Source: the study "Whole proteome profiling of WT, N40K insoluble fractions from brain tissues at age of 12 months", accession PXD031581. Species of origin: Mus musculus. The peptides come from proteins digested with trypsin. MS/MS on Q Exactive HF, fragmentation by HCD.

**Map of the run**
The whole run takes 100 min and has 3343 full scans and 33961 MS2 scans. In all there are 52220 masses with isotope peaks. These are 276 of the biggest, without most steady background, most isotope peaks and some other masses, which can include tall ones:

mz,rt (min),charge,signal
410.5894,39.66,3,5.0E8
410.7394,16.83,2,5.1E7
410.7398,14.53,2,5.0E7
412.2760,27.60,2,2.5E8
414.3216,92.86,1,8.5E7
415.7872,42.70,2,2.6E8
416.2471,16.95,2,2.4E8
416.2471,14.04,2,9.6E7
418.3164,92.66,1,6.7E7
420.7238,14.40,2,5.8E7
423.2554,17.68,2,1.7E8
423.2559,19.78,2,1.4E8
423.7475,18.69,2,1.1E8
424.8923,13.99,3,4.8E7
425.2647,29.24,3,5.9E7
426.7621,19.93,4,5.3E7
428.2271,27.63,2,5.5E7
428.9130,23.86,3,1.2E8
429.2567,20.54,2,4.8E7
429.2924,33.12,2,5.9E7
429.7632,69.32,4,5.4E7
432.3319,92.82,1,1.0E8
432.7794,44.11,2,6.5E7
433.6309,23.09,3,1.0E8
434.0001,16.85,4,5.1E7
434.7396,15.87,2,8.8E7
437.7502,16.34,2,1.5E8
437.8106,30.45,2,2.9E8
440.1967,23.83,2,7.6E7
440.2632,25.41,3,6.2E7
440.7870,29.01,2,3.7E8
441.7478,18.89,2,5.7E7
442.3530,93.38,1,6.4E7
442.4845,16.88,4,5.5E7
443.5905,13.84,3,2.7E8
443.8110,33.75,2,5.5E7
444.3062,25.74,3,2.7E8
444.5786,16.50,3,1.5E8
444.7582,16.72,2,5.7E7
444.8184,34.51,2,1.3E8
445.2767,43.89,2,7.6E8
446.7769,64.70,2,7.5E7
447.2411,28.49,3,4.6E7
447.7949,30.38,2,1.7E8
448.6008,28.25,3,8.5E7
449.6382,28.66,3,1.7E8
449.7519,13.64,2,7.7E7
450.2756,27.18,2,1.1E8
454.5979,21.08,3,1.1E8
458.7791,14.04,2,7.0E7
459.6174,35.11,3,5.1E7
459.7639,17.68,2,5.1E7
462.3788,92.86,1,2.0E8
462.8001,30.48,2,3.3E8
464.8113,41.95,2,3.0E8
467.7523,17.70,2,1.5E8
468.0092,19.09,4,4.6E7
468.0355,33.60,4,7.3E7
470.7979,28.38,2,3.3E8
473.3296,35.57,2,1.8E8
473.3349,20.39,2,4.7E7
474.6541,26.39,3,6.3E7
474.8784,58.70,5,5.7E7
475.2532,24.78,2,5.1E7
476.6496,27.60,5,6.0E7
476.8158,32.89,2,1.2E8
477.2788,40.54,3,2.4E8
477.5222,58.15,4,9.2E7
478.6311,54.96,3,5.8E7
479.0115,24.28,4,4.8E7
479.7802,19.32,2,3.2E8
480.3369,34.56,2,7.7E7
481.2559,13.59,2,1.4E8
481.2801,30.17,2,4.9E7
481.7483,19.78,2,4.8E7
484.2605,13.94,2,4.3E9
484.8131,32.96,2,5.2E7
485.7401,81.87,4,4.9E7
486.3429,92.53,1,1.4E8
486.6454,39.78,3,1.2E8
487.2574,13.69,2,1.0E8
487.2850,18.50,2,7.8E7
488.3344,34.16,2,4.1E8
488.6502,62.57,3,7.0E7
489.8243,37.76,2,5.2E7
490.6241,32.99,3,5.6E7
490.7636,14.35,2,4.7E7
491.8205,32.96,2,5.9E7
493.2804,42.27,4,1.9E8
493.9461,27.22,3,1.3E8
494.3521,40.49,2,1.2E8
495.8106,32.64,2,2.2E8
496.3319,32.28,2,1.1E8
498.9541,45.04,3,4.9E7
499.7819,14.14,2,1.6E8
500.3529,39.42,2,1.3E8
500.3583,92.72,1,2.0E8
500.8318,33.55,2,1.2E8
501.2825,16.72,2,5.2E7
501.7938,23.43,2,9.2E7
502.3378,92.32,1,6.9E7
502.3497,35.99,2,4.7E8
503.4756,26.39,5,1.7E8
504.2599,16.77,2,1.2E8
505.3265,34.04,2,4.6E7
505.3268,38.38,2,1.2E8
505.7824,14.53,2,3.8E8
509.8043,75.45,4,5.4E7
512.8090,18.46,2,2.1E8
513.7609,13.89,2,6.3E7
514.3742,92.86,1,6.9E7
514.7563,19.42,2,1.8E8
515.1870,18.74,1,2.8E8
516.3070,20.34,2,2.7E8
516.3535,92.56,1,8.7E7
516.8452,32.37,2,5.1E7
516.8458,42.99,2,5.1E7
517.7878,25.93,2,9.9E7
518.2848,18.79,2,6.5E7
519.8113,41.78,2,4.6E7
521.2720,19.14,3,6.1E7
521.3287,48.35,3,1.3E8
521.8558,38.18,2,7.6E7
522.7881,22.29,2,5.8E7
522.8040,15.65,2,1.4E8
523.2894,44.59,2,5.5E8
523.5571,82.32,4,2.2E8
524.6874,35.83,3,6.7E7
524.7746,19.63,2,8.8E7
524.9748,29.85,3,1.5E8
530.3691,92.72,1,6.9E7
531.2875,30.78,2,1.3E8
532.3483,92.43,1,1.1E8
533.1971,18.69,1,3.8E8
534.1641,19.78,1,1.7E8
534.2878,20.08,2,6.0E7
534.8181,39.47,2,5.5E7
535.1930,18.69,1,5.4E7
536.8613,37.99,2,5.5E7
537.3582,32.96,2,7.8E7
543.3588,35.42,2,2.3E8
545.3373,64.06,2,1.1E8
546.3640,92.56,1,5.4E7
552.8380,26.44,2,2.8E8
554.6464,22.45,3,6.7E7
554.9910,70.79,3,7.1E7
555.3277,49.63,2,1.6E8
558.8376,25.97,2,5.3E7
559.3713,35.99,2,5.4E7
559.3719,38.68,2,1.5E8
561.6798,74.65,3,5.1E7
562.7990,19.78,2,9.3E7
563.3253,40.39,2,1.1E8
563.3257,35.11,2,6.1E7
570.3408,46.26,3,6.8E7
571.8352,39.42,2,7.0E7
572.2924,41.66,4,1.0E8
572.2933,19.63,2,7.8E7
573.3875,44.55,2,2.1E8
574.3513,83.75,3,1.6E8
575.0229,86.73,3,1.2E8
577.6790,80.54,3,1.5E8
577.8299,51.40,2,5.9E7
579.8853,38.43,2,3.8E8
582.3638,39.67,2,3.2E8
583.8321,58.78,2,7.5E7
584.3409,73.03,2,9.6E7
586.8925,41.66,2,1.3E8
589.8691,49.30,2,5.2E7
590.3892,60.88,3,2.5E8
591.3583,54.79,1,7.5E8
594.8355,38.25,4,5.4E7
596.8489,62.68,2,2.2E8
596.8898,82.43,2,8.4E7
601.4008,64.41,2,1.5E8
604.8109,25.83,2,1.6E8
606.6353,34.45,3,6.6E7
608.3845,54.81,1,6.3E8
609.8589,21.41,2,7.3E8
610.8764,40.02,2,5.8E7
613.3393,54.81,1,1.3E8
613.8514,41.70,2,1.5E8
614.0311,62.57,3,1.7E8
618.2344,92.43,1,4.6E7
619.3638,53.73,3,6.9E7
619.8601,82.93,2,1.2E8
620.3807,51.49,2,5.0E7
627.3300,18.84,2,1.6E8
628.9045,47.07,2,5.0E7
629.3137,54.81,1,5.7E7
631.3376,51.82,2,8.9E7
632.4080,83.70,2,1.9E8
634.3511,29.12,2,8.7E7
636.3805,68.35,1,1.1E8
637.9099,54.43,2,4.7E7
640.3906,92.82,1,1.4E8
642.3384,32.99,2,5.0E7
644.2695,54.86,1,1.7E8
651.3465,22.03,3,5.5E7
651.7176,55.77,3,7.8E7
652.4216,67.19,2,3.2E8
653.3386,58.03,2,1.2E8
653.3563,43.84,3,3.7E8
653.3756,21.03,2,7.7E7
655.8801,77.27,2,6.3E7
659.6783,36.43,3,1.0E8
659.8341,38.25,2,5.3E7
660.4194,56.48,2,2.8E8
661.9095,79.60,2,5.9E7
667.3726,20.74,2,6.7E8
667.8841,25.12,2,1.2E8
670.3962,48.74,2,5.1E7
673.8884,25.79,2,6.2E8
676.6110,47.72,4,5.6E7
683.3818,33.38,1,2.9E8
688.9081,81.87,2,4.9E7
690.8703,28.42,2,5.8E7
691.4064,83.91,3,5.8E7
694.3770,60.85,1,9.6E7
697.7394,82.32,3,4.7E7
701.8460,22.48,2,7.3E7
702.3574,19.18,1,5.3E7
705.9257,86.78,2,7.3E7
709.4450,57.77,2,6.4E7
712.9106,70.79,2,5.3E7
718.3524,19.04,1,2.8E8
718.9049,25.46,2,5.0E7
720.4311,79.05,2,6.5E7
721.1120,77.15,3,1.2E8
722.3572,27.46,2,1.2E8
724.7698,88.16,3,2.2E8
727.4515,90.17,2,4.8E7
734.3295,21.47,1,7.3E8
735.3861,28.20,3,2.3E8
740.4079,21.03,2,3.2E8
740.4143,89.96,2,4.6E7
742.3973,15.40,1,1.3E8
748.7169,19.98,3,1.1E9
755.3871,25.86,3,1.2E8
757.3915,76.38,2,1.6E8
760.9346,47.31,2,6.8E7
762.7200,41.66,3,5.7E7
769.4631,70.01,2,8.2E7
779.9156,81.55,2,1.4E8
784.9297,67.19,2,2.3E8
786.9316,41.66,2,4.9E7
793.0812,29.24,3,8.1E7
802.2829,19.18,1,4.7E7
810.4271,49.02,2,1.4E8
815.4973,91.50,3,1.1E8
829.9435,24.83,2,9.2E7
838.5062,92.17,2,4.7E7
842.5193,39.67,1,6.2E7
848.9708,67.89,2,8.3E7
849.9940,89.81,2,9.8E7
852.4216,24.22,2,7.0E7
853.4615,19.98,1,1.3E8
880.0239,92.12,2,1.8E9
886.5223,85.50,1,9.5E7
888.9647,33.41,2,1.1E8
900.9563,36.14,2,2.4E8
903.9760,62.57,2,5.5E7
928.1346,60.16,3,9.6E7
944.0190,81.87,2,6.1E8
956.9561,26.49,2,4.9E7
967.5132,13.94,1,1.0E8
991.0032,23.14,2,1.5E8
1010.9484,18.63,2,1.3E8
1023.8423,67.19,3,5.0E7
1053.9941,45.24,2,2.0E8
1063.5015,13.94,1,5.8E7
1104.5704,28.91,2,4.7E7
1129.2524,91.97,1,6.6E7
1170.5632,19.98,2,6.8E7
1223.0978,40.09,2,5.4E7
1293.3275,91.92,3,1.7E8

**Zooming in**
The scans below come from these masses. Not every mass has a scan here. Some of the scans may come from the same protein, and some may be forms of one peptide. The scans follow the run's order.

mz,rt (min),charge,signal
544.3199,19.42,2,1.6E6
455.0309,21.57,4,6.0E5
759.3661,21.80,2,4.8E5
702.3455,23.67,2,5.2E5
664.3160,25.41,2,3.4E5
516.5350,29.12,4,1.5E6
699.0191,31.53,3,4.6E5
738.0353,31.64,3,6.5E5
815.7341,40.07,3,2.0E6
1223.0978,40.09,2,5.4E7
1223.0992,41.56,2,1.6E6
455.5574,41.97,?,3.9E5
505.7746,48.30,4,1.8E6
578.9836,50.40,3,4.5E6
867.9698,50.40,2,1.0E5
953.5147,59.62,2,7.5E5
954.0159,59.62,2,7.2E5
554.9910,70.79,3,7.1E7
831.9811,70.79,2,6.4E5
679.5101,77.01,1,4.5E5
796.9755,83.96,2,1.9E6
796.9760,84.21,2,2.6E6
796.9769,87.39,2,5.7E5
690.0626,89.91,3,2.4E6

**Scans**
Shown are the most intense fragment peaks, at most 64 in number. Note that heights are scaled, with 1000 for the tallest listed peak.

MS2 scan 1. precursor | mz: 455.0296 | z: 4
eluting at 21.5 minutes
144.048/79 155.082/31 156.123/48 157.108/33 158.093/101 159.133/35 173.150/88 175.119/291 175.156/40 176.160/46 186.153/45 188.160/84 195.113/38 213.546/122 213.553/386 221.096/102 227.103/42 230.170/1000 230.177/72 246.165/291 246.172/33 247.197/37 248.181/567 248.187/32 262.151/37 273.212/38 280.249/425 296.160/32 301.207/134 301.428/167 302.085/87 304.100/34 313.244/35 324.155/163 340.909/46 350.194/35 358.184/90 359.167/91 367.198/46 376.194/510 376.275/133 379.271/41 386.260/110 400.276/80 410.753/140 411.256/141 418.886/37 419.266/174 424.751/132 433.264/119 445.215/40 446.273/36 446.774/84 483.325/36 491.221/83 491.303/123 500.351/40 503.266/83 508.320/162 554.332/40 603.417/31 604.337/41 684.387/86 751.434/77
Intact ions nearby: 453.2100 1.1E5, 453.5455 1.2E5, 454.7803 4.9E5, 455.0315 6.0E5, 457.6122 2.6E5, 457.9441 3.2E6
Suggested sequence: (tmt)-AVK(tmt)PN(deam)K(tmt)DNSR - tentative; else (tmt)-AVK(tmt)PNK(tmt)DNSR as its M+1 isotope - tentative
Protein: Ras/Rap GTPase-activating protein SynGAP (Syngap1, F6SEU4)
Peak assignments under the best match: {"230.170": "intact tag", "376.194": "y3", "175.119": "y1", "301.207": "b1", "158.093": "y1-NH3", "359.167": "y3-NH3", "358.184": "y3-H2O", "491.221": "y4", "400.276": "b2", "379.271": "b3++", "273.212": "a1", "262.151": "y2", "157.108": "y1-H2O"}

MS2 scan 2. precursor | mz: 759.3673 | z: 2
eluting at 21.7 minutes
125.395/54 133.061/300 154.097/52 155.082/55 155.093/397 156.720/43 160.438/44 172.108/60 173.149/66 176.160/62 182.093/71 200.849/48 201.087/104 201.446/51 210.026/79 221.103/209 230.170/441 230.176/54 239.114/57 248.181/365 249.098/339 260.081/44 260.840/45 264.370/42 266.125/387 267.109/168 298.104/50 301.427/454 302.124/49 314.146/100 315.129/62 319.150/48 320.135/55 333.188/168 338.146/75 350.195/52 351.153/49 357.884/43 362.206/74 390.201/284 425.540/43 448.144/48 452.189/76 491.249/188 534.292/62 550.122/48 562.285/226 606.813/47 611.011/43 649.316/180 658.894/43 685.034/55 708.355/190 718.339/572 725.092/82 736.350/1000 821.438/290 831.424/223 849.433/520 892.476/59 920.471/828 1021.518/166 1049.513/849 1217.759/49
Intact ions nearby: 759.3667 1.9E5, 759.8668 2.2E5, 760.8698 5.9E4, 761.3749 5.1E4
Suggested sequence: (tmt)-C(cam)TASSLAEHQAN - firm
Protein: Ras/Rap GTPase-activating protein SynGAP (Syngap1, F6SEU4)
Peak assignments: {"736.350": "b5", "1049.513": "b8", "920.471": "b7", "718.339": "b5-H2O", "849.433": "b6", "230.170": "intact tag", "266.125": "internal HQ", "249.098": "internal EH-H2O", "133.061": "y1", "821.438": "a6", "390.201": "b1", "562.285": "b3", "831.424": "b6-H2O", "708.355": "a5", "491.249": "b2", "649.316": "b4", "267.109": "internal EH", "1021.518": "a8", "201.087": "internal AE", "314.146": "y3-H2O", "452.189": "y4-NH3", "338.146": "internal AEH", "362.206": "a1", "315.129": "y3-NH3", "534.292": "a3", "892.476": "a7", "239.114": "internal EH-CO", "320.135": "internal AEH-H2O"}

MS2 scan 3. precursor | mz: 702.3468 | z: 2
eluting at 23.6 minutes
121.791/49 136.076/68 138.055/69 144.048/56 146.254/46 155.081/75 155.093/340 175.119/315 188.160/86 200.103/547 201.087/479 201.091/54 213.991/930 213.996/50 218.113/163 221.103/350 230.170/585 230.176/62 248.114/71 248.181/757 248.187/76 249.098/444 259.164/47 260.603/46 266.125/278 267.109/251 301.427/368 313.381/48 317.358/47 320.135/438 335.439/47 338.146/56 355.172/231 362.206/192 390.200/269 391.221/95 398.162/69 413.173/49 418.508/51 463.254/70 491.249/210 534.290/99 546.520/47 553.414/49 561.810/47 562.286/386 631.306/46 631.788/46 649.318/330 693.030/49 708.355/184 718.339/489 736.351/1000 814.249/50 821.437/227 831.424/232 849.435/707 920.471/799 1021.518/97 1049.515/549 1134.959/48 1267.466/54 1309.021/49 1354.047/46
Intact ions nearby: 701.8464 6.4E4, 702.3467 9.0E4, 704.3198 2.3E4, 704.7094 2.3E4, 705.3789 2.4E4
Compared with scan 2, the neutral mass is about 114.04 Da lighter. Recurring here: that scan's b1, b2, b3, b4, b5, b6, b7 and b8.
Suggested sequence: (tmt)-C(cam)TASSLAEHQA - firm
Protein: Ras/Rap GTPase-activating protein SynGAP (Syngap1, F6SEU4)
Peak assignments: {"736.351": "b5", "920.471": "b7", "849.435": "b6", "230.170": "intact tag", "1049.515": "b8", "200.103": "y2-H2O", "718.339": "b5-H2O", "201.087": "y2-NH3", "249.098": "internal EH-H2O", "562.286": "b3", "649.318": "b4", "266.125": "internal HQ", "390.200": "b1", "267.109": "internal EH", "831.424": "b6-H2O", "355.172": "y3", "821.437": "a6", "491.249": "b2", "362.206": "a1", "708.355": "a5", "218.113": "y2", "534.290": "a3", "1021.518": "a8", "463.254": "a2", "338.146": "y3-NH3", "631.306": "b4-H2O"}

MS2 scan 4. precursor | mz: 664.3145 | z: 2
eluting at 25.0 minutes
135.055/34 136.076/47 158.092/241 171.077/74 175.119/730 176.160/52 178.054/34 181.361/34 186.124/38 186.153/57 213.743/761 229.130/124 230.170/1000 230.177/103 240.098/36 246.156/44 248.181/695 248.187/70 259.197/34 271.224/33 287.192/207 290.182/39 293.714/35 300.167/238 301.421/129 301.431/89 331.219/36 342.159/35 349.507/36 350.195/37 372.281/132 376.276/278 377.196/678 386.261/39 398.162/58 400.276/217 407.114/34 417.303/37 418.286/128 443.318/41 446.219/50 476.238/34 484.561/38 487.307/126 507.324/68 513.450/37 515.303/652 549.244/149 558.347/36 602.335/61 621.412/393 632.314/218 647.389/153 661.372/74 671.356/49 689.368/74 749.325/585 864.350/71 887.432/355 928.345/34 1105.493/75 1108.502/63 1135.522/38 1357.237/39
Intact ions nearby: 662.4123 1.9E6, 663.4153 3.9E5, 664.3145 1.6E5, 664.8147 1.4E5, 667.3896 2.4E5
Suggested sequence: (tmt)-GLN(deam)SSM(ox)DMAR - firm
Protein: Ras/Rap GTPase-activating protein SynGAP (Syngap1, F6SEU4)
Peak assignments: {"230.170": "intact tag", "175.119": "y1", "377.196": "y3", "515.303": "b3", "749.325": "y7-CH4SO", "887.432": "b7-CH4SO", "158.092": "y1-NH3", "632.314": "p-CH4SO++", "400.276": "b2", "287.192": "b1", "372.281": "a2", "487.307": "a3", "229.130": "y2-NH3", "661.372": "a5", "689.368": "b5", "864.350": "y8-CH4SO", "602.335": "b4", "398.162": "y7-H2O++", "671.356": "b5-H2O", "246.156": "y2", "259.197": "a1", "928.345": "y8"}

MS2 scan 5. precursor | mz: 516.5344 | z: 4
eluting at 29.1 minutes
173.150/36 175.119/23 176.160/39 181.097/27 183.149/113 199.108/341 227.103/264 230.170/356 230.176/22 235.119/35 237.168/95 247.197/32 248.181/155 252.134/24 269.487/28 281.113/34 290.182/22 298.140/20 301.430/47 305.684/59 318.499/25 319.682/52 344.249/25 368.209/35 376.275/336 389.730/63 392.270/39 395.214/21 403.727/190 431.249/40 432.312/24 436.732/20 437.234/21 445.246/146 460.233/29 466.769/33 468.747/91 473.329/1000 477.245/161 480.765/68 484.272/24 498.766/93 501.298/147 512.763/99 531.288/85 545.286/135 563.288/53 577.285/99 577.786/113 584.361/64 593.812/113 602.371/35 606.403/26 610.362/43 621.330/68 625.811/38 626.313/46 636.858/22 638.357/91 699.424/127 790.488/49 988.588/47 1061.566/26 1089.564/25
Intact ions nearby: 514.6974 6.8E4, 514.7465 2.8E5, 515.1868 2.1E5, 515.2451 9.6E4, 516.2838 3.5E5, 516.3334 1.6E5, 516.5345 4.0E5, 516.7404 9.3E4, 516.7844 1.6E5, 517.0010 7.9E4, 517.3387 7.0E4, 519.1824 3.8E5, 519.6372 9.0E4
Suggested sequence: (tmt)-RDHPAM(ox)AEPLPEPK(tmt) as its M+1 isotope - firm
Protein: Ras/Rap GTPase-activating protein SynGAP (Syngap1, F6SEU4)
Peak assignments: {"473.329": "y2", "230.170": "intact tag", "199.108": "internal EP-CO", "376.275": "y1", "227.103": "internal EP", "403.727": "b5++", "477.245": "b6++", "501.298": "b2", "699.424": "y4", "577.786": "b8++ M+1", "577.285": "b8++", "512.763": "b7++", "237.168": "y2++", "638.357": "b3", "621.330": "b3-NH3", "584.361": "y3-H2O", "319.682": "b3++", "626.313": "b9++ M+1", "610.362": "a3", "625.811": "b9++", "602.371": "y3", "235.119": "internal HP", "368.209": "b4++", "269.487": "b5+++", "318.499": "b6+++", "1089.564": "b8-CH4SO", "484.272": "b2-NH3", "395.214": "b5-NH3++", "298.140": "internal AEP"}

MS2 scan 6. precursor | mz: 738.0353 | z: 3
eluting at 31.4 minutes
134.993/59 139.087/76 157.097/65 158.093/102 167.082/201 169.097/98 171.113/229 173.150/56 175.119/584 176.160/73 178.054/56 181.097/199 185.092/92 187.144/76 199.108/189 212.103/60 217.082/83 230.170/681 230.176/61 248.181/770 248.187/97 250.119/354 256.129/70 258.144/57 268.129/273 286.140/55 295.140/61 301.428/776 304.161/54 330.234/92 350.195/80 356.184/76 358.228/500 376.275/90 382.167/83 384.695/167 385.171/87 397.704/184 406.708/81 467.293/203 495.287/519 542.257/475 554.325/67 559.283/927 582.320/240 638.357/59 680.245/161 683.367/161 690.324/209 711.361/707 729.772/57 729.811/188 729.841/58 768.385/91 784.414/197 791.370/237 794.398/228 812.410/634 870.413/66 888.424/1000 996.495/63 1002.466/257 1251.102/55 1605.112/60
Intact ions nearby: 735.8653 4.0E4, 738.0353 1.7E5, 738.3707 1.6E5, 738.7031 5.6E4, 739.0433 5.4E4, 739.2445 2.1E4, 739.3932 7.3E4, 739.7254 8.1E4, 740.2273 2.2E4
Suggested sequence: (tmt)-QHSQ(deam)TPSTLNPTMPASER - firm
Protein: Ras/Rap GTPase-activating protein SynGAP (Syngap1, F6SEU4)
Peak assignments: {"888.424": "y8", "559.283": "y5", "711.361": "b4", "230.170": "intact tag", "812.410": "b5", "175.119": "y1", "495.287": "b2", "358.228": "b1", "542.257": "y5-NH3", "268.129": "internal TPS-H2O", "1002.466": "y9", "582.320": "b3", "791.370": "y7", "171.113": "internal TP-CO", "794.398": "b5-H2O", "690.324": "y6", "467.293": "a2", "167.082": "internal PS-H2O", "181.097": "internal TP-H2O", "784.414": "a5", "199.108": "internal TP", "397.704": "b5-H2O++", "683.367": "a4", "158.093": "y1-NH3", "169.097": "internal PA", "330.234": "a1", "185.092": "internal PS", "385.171": "internal PASE", "217.082": "internal SQ(deam)", "406.708": "b5++", "356.184": "b4++", "256.129": "internal PAS", "554.325": "a3", "870.413": "y8-H2O", "157.097": "internal PS-CO", "996.495": "b7", "212.103": "internal NP", "286.140": "internal TPS", "304.161": "y2"}

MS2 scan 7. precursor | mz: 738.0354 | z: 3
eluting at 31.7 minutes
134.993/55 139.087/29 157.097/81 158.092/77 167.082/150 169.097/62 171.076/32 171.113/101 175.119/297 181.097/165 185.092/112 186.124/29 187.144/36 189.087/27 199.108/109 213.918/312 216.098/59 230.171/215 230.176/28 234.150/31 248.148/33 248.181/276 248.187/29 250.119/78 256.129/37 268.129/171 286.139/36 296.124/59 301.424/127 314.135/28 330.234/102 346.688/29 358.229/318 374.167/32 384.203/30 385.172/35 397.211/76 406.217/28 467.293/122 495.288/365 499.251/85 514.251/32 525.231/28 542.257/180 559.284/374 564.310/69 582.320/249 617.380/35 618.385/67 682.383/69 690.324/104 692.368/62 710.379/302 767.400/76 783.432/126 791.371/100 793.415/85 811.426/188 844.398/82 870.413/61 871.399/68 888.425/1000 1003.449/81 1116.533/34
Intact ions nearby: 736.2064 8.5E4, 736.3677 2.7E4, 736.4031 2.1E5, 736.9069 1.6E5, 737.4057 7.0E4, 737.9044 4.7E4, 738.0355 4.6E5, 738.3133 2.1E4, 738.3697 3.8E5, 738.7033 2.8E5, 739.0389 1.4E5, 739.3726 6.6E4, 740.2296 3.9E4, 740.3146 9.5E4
Same precursor as scan 6 and at about the same time. A modification may sit on another residue here, which would move the fragments between the two sites. Shared peaks include that scan's b1, b2, b3, y1, y5, y6, y7 and y8.
Suggested sequence: (tmt)-QHSQTPSTLN(deam)PTMPASER - firm
Protein: Ras/Rap GTPase-activating protein SynGAP (Syngap1, F6SEU4)
Peak assignments: {"888.425": "y8", "559.284": "y5", "495.288": "b2", "358.229": "b1", "710.379": "b4", "175.119": "y1", "582.320": "b3", "230.171": "intact tag", "811.426": "b5", "542.257": "y5-NH3", "268.129": "internal TPS-H2O", "181.097": "internal TP-H2O", "167.082": "internal PS-H2O", "783.432": "a5", "467.293": "a2", "185.092": "internal PS", "199.108": "internal TP", "690.324": "y6", "330.234": "a1", "171.113": "internal TP-CO", "791.371": "y7", "793.415": "b5-H2O", "157.097": "internal PS-CO", "1003.449": "y9", "158.092": "y1-NH3", "397.211": "b5-H2O++", "682.383": "a4", "564.310": "b3-H2O", "871.399": "y8-NH3", "169.097": "internal PA", "692.368": "b4-H2O", "870.413": "y8-H2O", "296.124": "internal N(deam)PT-H2O", "216.098": "internal SQ", "256.129": "internal PAS", "286.139": "internal TPS", "385.172": "internal PASE", "1116.533": "y10", "248.148": "b2++", "514.251": "internal PSTLN(deam)", "171.076": "internal ST-H2O", "374.167": "y3-NH3", "346.688": "b4-H2O++", "314.135": "internal N(deam)PT", "406.217": "b5++", "189.087": "internal ST"}

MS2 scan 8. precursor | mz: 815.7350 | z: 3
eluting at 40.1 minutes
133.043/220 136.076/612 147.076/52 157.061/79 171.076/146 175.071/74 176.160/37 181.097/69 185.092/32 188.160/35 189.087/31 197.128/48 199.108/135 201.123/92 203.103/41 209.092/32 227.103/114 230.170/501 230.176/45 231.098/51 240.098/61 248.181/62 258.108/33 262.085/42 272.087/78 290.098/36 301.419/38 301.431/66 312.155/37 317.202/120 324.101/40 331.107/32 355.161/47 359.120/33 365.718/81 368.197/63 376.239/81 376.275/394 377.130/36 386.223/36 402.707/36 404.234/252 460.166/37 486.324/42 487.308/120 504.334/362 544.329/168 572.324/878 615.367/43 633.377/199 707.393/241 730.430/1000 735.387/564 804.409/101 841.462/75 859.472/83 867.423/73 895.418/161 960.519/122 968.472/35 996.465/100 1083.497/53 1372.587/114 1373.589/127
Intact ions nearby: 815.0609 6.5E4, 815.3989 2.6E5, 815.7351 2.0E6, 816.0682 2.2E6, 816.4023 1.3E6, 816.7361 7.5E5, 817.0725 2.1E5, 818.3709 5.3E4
Suggested sequence: (tmt)-SSPAYC(cam)TSSSDITEPEQK(tmt) - firm
Protein: Ras/Rap GTPase-activating protein SynGAP (Syngap1, F6SEU4)
Peak assignments: {"730.430": "y4", "572.324": "b4", "136.076": "imm(Y)", "735.387": "b5", "230.170": "intact tag", "376.275": "y1", "504.334": "y2", "404.234": "b2", "707.393": "a5", "133.043": "imm(C(cam))", "633.377": "y3", "544.329": "a4", "895.418": "b6", "171.076": "internal TS-H2O", "199.108": "internal EP-CO", "1373.589": "b11 M+1", "960.519": "y6", "487.308": "y2-NH3", "317.202": "b1", "227.103": "internal EP", "1372.587": "b11", "996.465": "b7", "859.472": "y5", "376.239": "a2", "365.718": "y4++", "157.061": "internal SS-H2O", "272.087": "internal SSD-H2O", "841.462": "y5-H2O", "175.071": "internal SS", "867.423": "a6", "240.098": "internal EQ-H2O", "1083.497": "b8", "147.076": "internal SS-CO", "231.098": "internal TE", "355.161": "internal PEQ", "615.367": "y3-H2O", "262.085": "internal C(cam)T", "486.324": "y2-H2O", "203.103": "internal TE-CO", "324.101": "internal YC(cam)", "290.098": "internal SSD", "386.223": "b2-H2O", "377.130": "internal SSSD", "968.472": "a7", "258.108": "internal EQ", "209.092": "internal EP-H2O", "185.092": "internal SP", "189.087": "internal TS"}

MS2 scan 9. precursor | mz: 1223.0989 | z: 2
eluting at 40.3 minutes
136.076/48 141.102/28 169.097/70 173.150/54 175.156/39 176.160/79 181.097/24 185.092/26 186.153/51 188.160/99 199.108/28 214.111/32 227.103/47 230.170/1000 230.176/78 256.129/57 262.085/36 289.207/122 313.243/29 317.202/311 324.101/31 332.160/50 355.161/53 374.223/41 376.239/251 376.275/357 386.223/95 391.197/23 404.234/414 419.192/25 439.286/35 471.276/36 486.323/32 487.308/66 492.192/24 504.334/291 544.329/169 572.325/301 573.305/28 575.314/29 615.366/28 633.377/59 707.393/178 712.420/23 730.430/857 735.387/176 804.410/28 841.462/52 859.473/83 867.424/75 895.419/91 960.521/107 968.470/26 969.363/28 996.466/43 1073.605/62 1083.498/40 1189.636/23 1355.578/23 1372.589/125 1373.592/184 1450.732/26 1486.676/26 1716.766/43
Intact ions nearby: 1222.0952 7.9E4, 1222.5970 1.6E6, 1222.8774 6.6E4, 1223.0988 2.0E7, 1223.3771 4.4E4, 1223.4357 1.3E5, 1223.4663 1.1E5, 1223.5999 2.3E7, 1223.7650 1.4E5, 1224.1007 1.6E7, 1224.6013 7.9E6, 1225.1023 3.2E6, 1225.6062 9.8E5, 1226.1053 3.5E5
Same neutral mass as scan 8, in a different charge state and at about the same time. Shared peaks include scan 8's b8, b11, y1, y2, y3, y4, y5 and y6.
Suggested sequence: (tmt)-SSPAYC(cam)TSSSDITEPEQK(tmt) - firm
Protein: Ras/Rap GTPase-activating protein SynGAP (Syngap1, F6SEU4)
Peak assignments: {"230.170": "intact tag", "730.430": "y4", "404.234": "b2", "376.275": "y1", "317.202": "b1", "572.325": "b4", "504.334": "y2", "376.239": "a2", "1373.592": "b11 M+1", "707.393": "a5", "735.387": "b5", "544.329": "a4", "1372.589": "b11", "289.207": "a1", "960.521": "y6", "386.223": "b2-H2O", "895.419": "b6", "859.473": "y5", "867.424": "a6", "169.097": "internal PA", "487.308": "y2-NH3", "1073.605": "y7", "633.377": "y3", "256.129": "internal SPA", "355.161": "internal PEQ", "841.462": "y5-H2O", "332.160": "internal PAY", "136.076": "imm(Y)", "227.103": "internal EP", "996.466": "b7", "1083.498": "b8", "262.085": "internal C(cam)T", "486.323": "y2-H2O", "324.101": "internal YC(cam)", "615.366": "y3-H2O", "141.102": "internal PA-CO", "199.108": "internal EP-CO", "968.470": "a7", "185.092": "internal SP", "419.192": "internal SPAY", "492.192": "internal PAYC(cam)", "712.420": "y4-H2O"}

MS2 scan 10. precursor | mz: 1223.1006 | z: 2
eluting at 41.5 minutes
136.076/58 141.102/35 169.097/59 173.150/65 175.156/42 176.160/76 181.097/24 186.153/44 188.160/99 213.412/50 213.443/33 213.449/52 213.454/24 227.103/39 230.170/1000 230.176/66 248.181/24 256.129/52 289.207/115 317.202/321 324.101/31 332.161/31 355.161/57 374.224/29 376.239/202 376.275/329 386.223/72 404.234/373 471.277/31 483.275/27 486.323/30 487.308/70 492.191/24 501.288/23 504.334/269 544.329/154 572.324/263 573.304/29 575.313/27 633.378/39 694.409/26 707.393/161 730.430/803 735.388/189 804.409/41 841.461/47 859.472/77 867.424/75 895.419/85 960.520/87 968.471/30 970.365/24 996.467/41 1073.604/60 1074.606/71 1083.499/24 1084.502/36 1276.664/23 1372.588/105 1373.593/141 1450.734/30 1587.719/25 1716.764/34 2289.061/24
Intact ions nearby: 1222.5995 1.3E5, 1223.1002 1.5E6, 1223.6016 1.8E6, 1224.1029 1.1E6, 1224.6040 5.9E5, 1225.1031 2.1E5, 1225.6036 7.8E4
The same precursor as scan 9. The peaks in common include scan 9's b11, y1, y2, y3, y4, y5, y6 and y7.
Suggested sequence: (tmt)-SSPAYC(cam)TSSSDITEPEQK(tmt) - firm
Protein: Ras/Rap GTPase-activating protein SynGAP (Syngap1, F6SEU4)
Peak assignments: {"230.170": "intact tag", "730.430": "y4", "404.234": "b2", "376.275": "y1", "317.202": "b1", "504.334": "y2", "572.324": "b4", "376.239": "a2", "735.388": "b5", "707.393": "a5", "544.329": "a4", "1373.593": "b11 M+1", "289.207": "a1", "1372.588": "b11", "960.520": "y6", "895.419": "b6", "859.472": "y5", "867.424": "a6", "386.223": "b2-H2O", "1074.606": "y7 M+1", "487.308": "y2-NH3", "1073.604": "y7", "169.097": "internal PA", "136.076": "imm(Y)", "355.161": "internal PEQ", "256.129": "internal SPA", "841.461": "y5-H2O", "996.467": "b7", "633.378": "y3", "227.103": "internal EP", "141.102": "internal PA-CO", "332.161": "internal PAY", "324.101": "internal YC(cam)", "486.323": "y2-H2O", "968.471": "a7", "483.275": "b3-H2O", "492.191": "internal PAYC(cam)", "1083.499": "b8", "501.288": "b3"}

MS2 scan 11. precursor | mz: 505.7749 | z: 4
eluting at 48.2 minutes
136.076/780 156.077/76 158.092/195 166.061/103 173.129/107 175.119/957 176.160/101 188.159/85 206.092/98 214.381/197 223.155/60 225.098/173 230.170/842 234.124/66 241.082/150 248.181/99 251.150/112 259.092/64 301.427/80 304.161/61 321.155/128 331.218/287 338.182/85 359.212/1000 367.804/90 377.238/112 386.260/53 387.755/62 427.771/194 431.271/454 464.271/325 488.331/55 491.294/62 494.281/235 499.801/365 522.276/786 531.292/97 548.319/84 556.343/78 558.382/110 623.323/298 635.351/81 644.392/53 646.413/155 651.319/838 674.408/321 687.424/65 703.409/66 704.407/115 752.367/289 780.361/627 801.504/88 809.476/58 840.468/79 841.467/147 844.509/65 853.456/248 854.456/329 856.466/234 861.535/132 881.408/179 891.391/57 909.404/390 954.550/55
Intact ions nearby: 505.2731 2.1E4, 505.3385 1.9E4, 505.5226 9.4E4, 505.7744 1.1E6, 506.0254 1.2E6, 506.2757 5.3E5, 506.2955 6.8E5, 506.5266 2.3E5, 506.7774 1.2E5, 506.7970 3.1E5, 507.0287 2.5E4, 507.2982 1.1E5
Suggested sequence: (tmt)-EYEEEIHSLK(tmt)ER - firm
Protein: Ras/Rap GTPase-activating protein SynGAP (Syngap1, F6SEU4)
Peak assignments: {"359.212": "b1", "175.119": "y1", "230.170": "intact tag", "651.319": "b3", "522.276": "b2", "136.076": "imm(Y)", "780.361": "b4", "431.271": "y5++", "909.404": "b5", "499.801": "y6++", "623.323": "a3", "752.367": "a4", "494.281": "a2", "158.092": "y1-NH3", "881.408": "a5", "225.098": "internal HS", "241.082": "internal EE-H2O", "861.535": "y5", "251.150": "internal IH", "558.382": "internal SLK(tmt)", "338.182": "internal IHS", "556.343": "y7++", "844.509": "y5-NH3", "687.424": "internal SLK(tmt)E", "259.092": "internal EE", "387.755": "y4++", "304.161": "y2", "223.155": "internal IH-CO", "891.391": "b5-H2O", "644.392": "y3-NH3"}

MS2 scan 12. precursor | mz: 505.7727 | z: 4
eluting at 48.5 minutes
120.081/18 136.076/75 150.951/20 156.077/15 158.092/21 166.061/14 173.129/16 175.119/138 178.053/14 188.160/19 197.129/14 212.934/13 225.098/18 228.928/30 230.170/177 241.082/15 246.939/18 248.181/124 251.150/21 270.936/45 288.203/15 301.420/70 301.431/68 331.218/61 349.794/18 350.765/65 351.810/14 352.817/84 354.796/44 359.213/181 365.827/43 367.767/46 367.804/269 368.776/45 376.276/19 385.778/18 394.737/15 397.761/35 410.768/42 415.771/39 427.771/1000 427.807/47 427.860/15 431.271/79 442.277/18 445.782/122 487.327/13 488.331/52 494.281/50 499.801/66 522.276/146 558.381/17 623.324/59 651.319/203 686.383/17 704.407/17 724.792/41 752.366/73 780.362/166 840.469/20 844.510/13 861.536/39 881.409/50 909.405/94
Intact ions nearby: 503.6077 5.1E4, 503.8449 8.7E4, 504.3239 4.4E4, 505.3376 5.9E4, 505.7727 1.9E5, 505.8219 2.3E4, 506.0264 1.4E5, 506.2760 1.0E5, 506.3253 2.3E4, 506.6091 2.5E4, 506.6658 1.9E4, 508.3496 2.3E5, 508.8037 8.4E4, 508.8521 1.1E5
The same precursor as scan 11 and at about the same time. Shared peaks include that scan's b2, b3, b4, b5, y1, y5, y5++ and y6++.
Suggested sequence: (tmt)-EYEEEIHSLK(tmt)ER - firm
Protein: Ras/Rap GTPase-activating protein SynGAP (Syngap1, F6SEU4)
Peak assignments: {"651.319": "b3", "359.213": "b1", "230.170": "intact tag", "780.362": "b4", "522.276": "b2", "175.119": "y1", "909.405": "b5", "431.271": "y5++", "136.076": "imm(Y)", "752.366": "a4", "499.801": "y6++", "623.324": "a3", "881.409": "a5", "494.281": "a2", "861.536": "y5", "158.092": "y1-NH3", "558.381": "internal SLK(tmt)", "844.510": "y5-NH3"}

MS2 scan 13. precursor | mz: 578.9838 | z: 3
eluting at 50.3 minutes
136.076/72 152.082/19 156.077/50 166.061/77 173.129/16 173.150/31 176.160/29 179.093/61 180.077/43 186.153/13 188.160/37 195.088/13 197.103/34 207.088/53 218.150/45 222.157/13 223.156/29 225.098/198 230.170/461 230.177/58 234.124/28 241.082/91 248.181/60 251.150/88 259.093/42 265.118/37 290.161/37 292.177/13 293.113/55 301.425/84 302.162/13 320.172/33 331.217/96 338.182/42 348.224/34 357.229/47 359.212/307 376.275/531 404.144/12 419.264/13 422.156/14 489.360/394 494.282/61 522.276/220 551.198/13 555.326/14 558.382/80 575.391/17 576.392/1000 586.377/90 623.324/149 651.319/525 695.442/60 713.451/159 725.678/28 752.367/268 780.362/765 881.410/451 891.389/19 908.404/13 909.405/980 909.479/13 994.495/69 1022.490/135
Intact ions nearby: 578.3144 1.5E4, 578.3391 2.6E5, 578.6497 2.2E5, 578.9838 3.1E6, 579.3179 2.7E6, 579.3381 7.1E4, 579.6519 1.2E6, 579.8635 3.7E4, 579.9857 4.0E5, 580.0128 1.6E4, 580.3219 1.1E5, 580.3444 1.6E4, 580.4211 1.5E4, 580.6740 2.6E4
Relative to scan 12, this peptide measures about 285.13 Da lighter. Shared peaks include that scan's b1, b2, b3, b4 and b5. Shifted by that mass, divided by the ion's charge: that scan's y5 to 576.392 (y3 here), y6++ to 357.229 (y4++ here).
Suggested sequence: (tmt)-EYEEEIHSLK(tmt) - firm
Protein: Ras/Rap GTPase-activating protein SynGAP (Syngap1, F6SEU4)
Peak assignments: {"576.392": "y3", "909.405": "b5", "780.362": "b4", "376.275": "y1", "651.319": "b3", "230.170": "intact tag", "881.410": "a5", "489.360": "y2", "359.212": "b1", "752.367": "a4", "522.276": "b2", "225.098": "internal HS", "713.451": "y4", "623.324": "a3", "1022.490": "b6", "331.217": "a1", "241.082": "internal EE-H2O", "251.150": "internal IH", "558.382": "y3-H2O", "136.076": "imm(Y)", "994.495": "a6", "494.282": "a2", "695.442": "y4-H2O", "293.113": "internal YE", "207.088": "internal HS-H2O", "357.229": "y4++", "338.182": "internal IHS", "259.093": "internal EE", "265.118": "internal YE-CO", "197.103": "internal HS-CO", "348.224": "y4-H2O++", "320.172": "internal IHS-H2O", "223.156": "internal IH-CO", "891.389": "b5-H2O", "422.156": "internal YEE", "551.198": "internal YEEE", "404.144": "internal YEE-H2O"}

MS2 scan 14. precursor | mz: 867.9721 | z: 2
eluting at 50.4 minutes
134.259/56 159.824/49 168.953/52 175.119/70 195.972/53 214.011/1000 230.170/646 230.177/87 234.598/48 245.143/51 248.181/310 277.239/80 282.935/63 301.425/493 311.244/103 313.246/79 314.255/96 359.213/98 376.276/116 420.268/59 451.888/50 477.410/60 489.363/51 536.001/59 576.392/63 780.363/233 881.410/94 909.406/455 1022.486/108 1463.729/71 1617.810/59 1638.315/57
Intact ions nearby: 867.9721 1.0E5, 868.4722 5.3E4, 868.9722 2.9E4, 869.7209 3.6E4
Same neutral mass as scan 13, in a different charge state and at about the same time. Recurring here: that scan's b1, b4, b5, b6, y1, y2 and y3.
Suggested sequence: (tmt)-EYEEEIHSLK(tmt) - firm
Protein: Ras/Rap GTPase-activating protein SynGAP (Syngap1, F6SEU4)
Peak assignments: {"230.170": "intact tag", "909.406": "b5", "780.363": "b4", "376.276": "y1", "1022.486": "b6", "359.213": "b1", "881.410": "a5", "576.392": "y3", "489.363": "y2"}

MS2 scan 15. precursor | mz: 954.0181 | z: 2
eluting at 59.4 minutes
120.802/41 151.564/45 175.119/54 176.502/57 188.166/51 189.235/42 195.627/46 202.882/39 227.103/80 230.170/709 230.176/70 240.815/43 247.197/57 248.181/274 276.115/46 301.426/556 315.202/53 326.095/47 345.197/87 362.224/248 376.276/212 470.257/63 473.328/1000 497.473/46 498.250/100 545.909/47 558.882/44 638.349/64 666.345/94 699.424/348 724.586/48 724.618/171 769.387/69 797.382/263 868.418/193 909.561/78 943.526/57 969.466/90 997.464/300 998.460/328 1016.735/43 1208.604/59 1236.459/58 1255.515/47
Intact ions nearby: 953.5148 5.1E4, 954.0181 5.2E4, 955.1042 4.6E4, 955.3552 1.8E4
Suggested sequence: (tmt)-DH(ox)PAMAEPLPEPK(tmt) as its M+1 isotope - good; else (tmt)-DHP(ox)AMAEPLPEPK(tmt) as its M+1 isotope - speculative
Protein: Ras/Rap GTPase-activating protein SynGAP (Syngap1, F6SEU4)
Peak assignments under the best match: {"473.328": "y2", "230.170": "intact tag", "699.424": "y4", "998.460": "b7 M+1", "997.464": "b7", "797.382": "b5", "376.276": "y1", "868.418": "b6", "498.250": "b2", "666.345": "b4", "969.466": "a7", "345.197": "b1", "227.103": "internal EP", "909.561": "y6", "769.387": "a5", "638.349": "a4", "470.257": "a2"}

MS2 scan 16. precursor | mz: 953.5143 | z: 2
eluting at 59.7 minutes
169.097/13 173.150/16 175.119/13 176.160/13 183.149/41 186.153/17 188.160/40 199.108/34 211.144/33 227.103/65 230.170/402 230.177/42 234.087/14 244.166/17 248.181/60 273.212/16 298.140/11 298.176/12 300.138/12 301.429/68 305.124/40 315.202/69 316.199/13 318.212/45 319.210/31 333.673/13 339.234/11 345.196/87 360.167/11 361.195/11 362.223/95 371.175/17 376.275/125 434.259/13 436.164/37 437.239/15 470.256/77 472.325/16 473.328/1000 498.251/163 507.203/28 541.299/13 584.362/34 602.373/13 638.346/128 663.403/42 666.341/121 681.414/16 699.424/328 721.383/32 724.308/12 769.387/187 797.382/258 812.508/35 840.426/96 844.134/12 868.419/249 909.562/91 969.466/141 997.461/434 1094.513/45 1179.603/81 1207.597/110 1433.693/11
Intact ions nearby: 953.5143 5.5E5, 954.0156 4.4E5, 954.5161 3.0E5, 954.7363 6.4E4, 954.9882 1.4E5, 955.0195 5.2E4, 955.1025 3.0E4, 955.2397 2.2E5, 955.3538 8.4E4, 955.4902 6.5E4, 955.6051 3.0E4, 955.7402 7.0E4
Suggested sequence: (tmt)-DH(ox)PAMAEPLPEPK(tmt) - good; else (tmt)-DHPAM(ox)AEPLPEPK(tmt) - speculative
Protein: Ras/Rap GTPase-activating protein SynGAP (Syngap1, F6SEU4)
Peak assignments under the best match: {"473.328": "y2", "997.461": "b7", "230.170": "intact tag", "699.424": "y4", "797.382": "b5", "868.419": "b6", "769.387": "a5", "498.251": "b2", "969.466": "a7", "638.346": "a4", "376.275": "y1", "666.341": "b4", "1207.597": "b9", "840.426": "a6", "909.562": "y6", "345.196": "b1", "1179.603": "a9", "470.256": "a2", "227.103": "internal EP", "1094.513": "b8", "183.149": "internal PL-CO", "812.508": "y5", "584.362": "y3-H2O", "199.108": "internal EP-CO", "211.144": "internal PL", "371.175": "internal PAMA", "681.414": "y4-H2O", "437.239": "internal EPLP", "169.097": "internal PA", "602.373": "y3", "300.138": "internal PAM", "1433.693": "b11", "298.140": "internal AEP"}

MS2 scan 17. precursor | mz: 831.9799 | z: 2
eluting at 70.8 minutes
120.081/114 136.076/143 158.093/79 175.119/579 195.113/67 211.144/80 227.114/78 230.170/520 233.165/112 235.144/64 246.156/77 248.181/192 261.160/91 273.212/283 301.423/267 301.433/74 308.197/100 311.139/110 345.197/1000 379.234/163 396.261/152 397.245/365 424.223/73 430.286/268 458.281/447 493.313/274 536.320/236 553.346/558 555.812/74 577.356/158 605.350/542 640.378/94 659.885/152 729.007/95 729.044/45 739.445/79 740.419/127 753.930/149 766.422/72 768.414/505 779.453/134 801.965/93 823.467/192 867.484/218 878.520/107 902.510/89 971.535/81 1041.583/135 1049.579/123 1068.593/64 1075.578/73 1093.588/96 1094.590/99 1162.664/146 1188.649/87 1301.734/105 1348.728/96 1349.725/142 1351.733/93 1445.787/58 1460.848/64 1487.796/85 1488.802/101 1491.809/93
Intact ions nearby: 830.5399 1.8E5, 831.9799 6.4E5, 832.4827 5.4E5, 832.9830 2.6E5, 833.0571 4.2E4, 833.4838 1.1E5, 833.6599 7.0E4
Suggested sequence: (tmt)-DLFYVSRPPLAR - firm
Protein: Ras/Rap GTPase-activating protein SynGAP (Syngap1, F6SEU4)
Peak assignments: {"345.197": "b1", "175.119": "y1", "553.346": "y5", "605.350": "b3", "230.170": "intact tag", "768.414": "b4", "458.281": "b2", "430.286": "a2", "536.320": "y5-NH3", "867.484": "b5", "823.467": "p-NH3++", "379.234": "internal PPLA", "577.356": "a3", "659.885": "y11++", "136.076": "imm(Y)", "1041.583": "y9-NH3", "779.453": "y7-NH3", "740.419": "a4", "120.081": "imm(F)", "233.165": "internal LF-CO", "311.139": "internal FY", "878.520": "y8-NH3", "1301.734": "y11-NH3", "308.197": "internal PPL", "1094.590": "b7-NH3 M+1", "1093.588": "b7-NH3", "261.160": "internal LF", "1188.649": "y10-NH3", "211.144": "internal PL", "158.093": "y1-NH3", "246.156": "y2", "555.812": "b7++", "424.223": "internal LFY", "195.113": "internal PP"}

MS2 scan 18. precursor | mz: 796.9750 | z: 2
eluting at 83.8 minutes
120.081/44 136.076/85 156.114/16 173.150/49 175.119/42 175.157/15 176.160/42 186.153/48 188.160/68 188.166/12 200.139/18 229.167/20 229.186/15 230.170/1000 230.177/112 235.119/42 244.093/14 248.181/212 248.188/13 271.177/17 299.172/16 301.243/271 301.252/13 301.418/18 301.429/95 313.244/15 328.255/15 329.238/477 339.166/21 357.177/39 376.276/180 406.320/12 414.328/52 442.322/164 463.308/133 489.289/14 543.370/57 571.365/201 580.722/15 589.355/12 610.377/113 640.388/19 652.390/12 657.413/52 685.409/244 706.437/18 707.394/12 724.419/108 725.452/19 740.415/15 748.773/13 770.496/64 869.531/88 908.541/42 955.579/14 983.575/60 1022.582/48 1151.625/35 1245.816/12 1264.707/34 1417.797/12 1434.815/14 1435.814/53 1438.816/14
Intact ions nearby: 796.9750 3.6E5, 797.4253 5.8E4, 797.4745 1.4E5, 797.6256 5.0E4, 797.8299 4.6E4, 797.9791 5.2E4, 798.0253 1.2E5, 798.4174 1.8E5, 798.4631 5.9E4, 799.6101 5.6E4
Suggested sequence: (tmt)-VIQ(deam)NLANFSK(tmt) - firm
Protein: Ras/Rap GTPase-activating protein SynGAP (Syngap1, F6SEU4)
Peak assignments: {"230.170": "intact tag", "329.238": "b1", "301.243": "a1", "685.409": "b4", "571.365": "b3", "376.276": "y1", "442.322": "b2", "463.308": "y2", "610.377": "y3", "724.419": "y4", "869.531": "b6", "983.575": "b7", "543.370": "a3", "414.328": "a2", "657.413": "a4", "1022.582": "y7", "120.081": "imm(F)", "908.541": "y6", "357.177": "internal IQ(deam)N", "1151.625": "y8", "1264.707": "y9", "299.172": "internal NLA", "955.579": "a7", "244.093": "internal Q(deam)N", "707.394": "y4-NH3"}

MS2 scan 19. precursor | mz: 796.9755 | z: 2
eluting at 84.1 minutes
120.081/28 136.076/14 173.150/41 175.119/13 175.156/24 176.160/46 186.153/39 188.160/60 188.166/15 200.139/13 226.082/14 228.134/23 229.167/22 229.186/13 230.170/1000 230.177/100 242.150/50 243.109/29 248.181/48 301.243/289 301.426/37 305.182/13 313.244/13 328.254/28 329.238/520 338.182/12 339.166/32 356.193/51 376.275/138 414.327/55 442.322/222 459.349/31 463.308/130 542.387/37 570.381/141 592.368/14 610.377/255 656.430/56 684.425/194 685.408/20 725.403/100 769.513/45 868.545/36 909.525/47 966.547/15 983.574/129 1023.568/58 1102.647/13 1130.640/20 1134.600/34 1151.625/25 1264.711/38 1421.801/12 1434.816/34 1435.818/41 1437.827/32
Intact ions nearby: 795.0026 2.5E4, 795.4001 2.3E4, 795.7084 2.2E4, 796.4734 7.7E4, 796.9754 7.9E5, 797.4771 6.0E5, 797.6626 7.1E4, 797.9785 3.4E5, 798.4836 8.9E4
The same precursor as scan 18 and at about the same time. A modification may sit on another residue here, which would move the fragments between the two sites. The peaks in common include scan 18's b1, b2, b7, y1, y2, y3, y8 and y9.
Suggested sequence: (tmt)-VIQNLAN(deam)FSK(tmt) - firm
Protein: Ras/Rap GTPase-activating protein SynGAP (Syngap1, F6SEU4)
Peak assignments: {"230.170": "intact tag", "329.238": "b1", "301.243": "a1", "610.377": "y3", "442.322": "b2", "684.425": "b4", "570.381": "b3", "376.275": "y1", "463.308": "y2", "983.574": "b7", "725.403": "y4", "1023.568": "y7", "656.430": "a4", "414.327": "a2", "356.193": "internal IQN", "242.150": "internal IQ", "909.525": "y6", "1264.711": "y9", "542.387": "a3", "868.545": "b6", "1134.600": "y8-NH3", "243.109": "internal QN", "120.081": "imm(F)", "1151.625": "y8", "228.134": "internal NL", "1130.640": "b8", "966.547": "b7-NH3", "592.368": "y3-H2O", "1102.647": "a8", "200.139": "internal NL-CO"}

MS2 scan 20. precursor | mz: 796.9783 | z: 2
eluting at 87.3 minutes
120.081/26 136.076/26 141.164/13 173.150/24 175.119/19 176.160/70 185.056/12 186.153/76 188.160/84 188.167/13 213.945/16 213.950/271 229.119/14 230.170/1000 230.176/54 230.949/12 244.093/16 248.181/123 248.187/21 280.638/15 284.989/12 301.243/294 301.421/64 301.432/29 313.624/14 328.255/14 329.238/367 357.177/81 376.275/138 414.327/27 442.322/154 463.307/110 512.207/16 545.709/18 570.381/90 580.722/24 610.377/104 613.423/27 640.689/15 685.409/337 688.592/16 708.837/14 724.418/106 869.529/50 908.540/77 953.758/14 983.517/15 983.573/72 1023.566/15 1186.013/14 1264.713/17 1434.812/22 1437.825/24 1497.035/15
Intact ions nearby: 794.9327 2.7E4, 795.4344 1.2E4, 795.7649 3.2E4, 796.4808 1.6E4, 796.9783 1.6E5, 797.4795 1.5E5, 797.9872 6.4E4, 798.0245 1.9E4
The same precursor as scan 19, but 3 min later. A modification may sit on another residue here, which would move the fragments between the two sites. Shared peaks include scan 19's b2, b3, b7, y1, y2, y3, y7 and y9.
Suggested sequence: (tmt)-VIQN(deam)LANFSK(tmt) - firm
Protein: Ras/Rap GTPase-activating protein SynGAP (Syngap1, F6SEU4)
Peak assignments: {"230.170": "intact tag", "329.238": "b1", "685.409": "b4", "301.243": "a1", "442.322": "b2", "376.275": "y1", "463.307": "y2", "724.418": "y4", "610.377": "y3", "570.381": "b3", "357.177": "internal IQN(deam)", "908.540": "y6", "983.573": "b7", "869.529": "b6", "414.327": "a2", "120.081": "imm(F)", "1264.713": "y9", "244.093": "internal QN(deam)", "1023.566": "y7", "229.119": "internal N(deam)L"}

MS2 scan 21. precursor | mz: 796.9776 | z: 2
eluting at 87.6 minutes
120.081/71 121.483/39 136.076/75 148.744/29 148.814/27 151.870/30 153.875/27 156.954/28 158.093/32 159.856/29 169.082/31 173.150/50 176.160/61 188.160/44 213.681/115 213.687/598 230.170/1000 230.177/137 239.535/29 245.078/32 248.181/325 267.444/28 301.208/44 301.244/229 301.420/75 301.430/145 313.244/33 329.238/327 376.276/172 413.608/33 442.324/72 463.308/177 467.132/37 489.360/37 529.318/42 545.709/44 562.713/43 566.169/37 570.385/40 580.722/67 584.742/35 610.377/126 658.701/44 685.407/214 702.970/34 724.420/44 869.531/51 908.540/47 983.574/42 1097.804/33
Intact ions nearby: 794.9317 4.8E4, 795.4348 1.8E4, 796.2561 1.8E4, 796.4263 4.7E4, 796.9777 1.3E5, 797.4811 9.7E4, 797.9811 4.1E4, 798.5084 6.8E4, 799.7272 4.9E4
Same precursor as scan 20 and at about the same time. Shared peaks include that scan's b4, b6, b7, y1, y2, y3, y4 and y6.
Suggested sequence: (tmt)-VIQN(deam)LANFSK(tmt) - firm
Protein: Ras/Rap GTPase-activating protein SynGAP (Syngap1, F6SEU4)
Peak assignments: {"230.170": "intact tag", "329.238": "b1", "301.244": "a1", "685.407": "b4", "463.308": "y2", "376.276": "y1", "610.377": "y3", "442.324": "b2", "120.081": "imm(F)", "869.531": "b6", "908.540": "y6", "724.420": "y4", "983.574": "b7", "570.385": "b3"}

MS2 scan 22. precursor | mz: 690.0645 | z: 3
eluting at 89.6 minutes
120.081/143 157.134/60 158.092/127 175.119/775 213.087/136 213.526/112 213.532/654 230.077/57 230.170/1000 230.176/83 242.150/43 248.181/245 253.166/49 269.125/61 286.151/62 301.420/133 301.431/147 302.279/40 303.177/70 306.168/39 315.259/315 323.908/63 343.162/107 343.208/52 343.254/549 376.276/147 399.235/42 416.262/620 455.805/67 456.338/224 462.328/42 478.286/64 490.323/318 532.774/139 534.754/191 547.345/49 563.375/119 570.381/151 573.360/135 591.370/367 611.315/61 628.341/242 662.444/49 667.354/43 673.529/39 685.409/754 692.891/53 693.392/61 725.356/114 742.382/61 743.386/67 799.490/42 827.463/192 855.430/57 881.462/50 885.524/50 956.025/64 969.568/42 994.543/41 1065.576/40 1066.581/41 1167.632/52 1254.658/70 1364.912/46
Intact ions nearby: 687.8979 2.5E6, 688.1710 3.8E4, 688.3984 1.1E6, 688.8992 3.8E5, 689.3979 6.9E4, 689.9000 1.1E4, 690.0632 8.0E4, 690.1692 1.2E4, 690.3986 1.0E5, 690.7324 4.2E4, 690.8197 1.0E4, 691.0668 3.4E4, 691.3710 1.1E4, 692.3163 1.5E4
Suggested sequence: (tmt)-LLNDISTALRNPN(deam)IQR - firm
Protein: Ras/Rap GTPase-activating protein SynGAP (Syngap1, F6SEU4)
Peak assignments: {"230.170": "intact tag", "175.119": "y1", "685.409": "b4", "416.262": "y3", "343.254": "b1", "315.259": "a1", "628.341": "y5", "456.338": "b2", "570.381": "b3", "213.087": "internal PN(deam)", "158.092": "y1-NH3", "725.356": "y6-NH3", "343.162": "internal LND", "303.177": "y2", "286.151": "y2-NH3", "742.382": "y6", "611.315": "y5-NH3", "230.077": "internal ND", "885.524": "b6", "881.462": "y7-NH3", "242.150": "internal IQ", "399.235": "y3-NH3", "994.543": "y8-NH3", "1066.581": "y9-NH3 M+1", "1065.576": "y9-NH3"}

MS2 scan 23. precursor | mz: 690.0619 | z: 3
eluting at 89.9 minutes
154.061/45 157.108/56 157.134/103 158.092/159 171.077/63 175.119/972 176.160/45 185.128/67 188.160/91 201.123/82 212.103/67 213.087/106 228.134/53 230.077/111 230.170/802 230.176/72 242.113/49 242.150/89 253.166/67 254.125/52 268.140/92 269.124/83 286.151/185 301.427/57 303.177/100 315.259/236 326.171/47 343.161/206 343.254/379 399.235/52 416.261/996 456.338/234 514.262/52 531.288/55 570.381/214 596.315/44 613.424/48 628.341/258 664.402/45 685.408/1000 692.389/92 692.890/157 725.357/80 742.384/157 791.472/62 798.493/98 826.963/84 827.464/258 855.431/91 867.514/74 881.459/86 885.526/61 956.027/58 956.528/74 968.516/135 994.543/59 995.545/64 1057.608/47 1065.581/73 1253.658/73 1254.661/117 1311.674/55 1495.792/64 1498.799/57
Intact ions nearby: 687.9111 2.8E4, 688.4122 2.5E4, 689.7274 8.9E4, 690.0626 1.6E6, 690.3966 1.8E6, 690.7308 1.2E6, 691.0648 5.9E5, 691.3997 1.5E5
Same precursor as scan 22 and at about the same time. The peaks in common include scan 22's b3, b4, b6, y1, y2, y3, y5 and y6.
Suggested sequence: (tmt)-LLNDISTALRNPN(deam)IQR - firm
Protein: Ras/Rap GTPase-activating protein SynGAP (Syngap1, F6SEU4)
Peak assignments: {"685.408": "b4", "416.261": "y3", "175.119": "y1", "230.170": "intact tag", "343.254": "b1", "628.341": "y5", "315.259": "a1", "456.338": "b2", "570.381": "b3", "343.161": "internal LND", "286.151": "y2-NH3", "158.092": "y1-NH3", "742.384": "y6", "230.077": "internal ND", "213.087": "internal PN(deam)", "157.134": "internal AL-CO", "303.177": "y2", "798.493": "b5", "692.389": "y12++", "242.150": "internal IQ", "881.459": "y7-NH3", "826.963": "b13++", "201.123": "internal IS", "725.357": "y6-NH3", "867.514": "b6-H2O", "1065.581": "y9-NH3", "1253.658": "y11-NH3", "212.103": "internal NP", "185.128": "internal AL", "995.545": "y8-NH3 M+1", "885.526": "b6", "994.543": "y8-NH3", "1498.799": "y13", "157.108": "y1-H2O", "531.288": "y4", "228.134": "internal LN", "399.235": "y3-NH3", "514.262": "y4-NH3", "326.171": "internal PN(deam)I", "1057.608": "b8"}

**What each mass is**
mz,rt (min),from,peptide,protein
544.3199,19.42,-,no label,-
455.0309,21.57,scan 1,(tmt)-AVK(tmt)PN(deam)K(tmt)DNSR (uncertain),Syngap1
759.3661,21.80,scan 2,(tmt)-C(cam)TASSLAEHQAN,Syngap1
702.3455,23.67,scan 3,(tmt)-C(cam)TASSLAEHQA,Syngap1
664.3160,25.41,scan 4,(tmt)-GLN(deam)SSM(ox)DMAR,Syngap1
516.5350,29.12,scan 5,(tmt)-RDHPAM(ox)AEPLPEPK(tmt) as its M+1 isotope,Syngap1
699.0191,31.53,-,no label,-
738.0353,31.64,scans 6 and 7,(tmt)-QHSQ(deam)TPSTLNPTMPASER,Syngap1
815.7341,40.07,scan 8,(tmt)-SSPAYC(cam)TSSSDITEPEQK(tmt),Syngap1
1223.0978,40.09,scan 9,(tmt)-SSPAYC(cam)TSSSDITEPEQK(tmt),Syngap1
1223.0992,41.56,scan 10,(tmt)-SSPAYC(cam)TSSSDITEPEQK(tmt),Syngap1
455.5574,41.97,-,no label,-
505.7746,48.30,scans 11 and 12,(tmt)-EYEEEIHSLK(tmt)ER,Syngap1
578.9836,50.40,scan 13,(tmt)-EYEEEIHSLK(tmt),Syngap1
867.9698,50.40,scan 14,(tmt)-EYEEEIHSLK(tmt),Syngap1
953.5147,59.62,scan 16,(tmt)-DH(ox)PAMAEPLPEPK(tmt) (site uncertain),Syngap1
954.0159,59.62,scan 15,(tmt)-DH(ox)PAMAEPLPEPK(tmt) as its M+1 isotope (site uncertain),Syngap1
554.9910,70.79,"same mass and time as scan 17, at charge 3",(tmt)-DLFYVSRPPLAR,Syngap1
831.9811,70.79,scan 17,(tmt)-DLFYVSRPPLAR,Syngap1
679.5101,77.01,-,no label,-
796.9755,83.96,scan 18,(tmt)-VIQ(deam)NLANFSK(tmt),Syngap1
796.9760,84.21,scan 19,(tmt)-VIQNLAN(deam)FSK(tmt),Syngap1
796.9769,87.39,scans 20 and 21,(tmt)-VIQN(deam)LANFSK(tmt),Syngap1
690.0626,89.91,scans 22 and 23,(tmt)-LLNDISTALRNPN(deam)IQR,Syngap1

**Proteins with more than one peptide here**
- Scans 1, 2, 3, 4, 5, 6, 7, 8, 9, 10, 11, 12, 13, 14, 15, 16, 17, 18, 19, 20, 21, 22 and 23: 13 peptides of Ras/Rap GTPase-activating protein SynGAP (Syngap1, F6SEU4). These scans cover residues 249-258, 531-542, 629-638, 717-732, 776-785, 804-833, 1133-1150, 1194-1205 and 1272-1285 of its 1340 residues.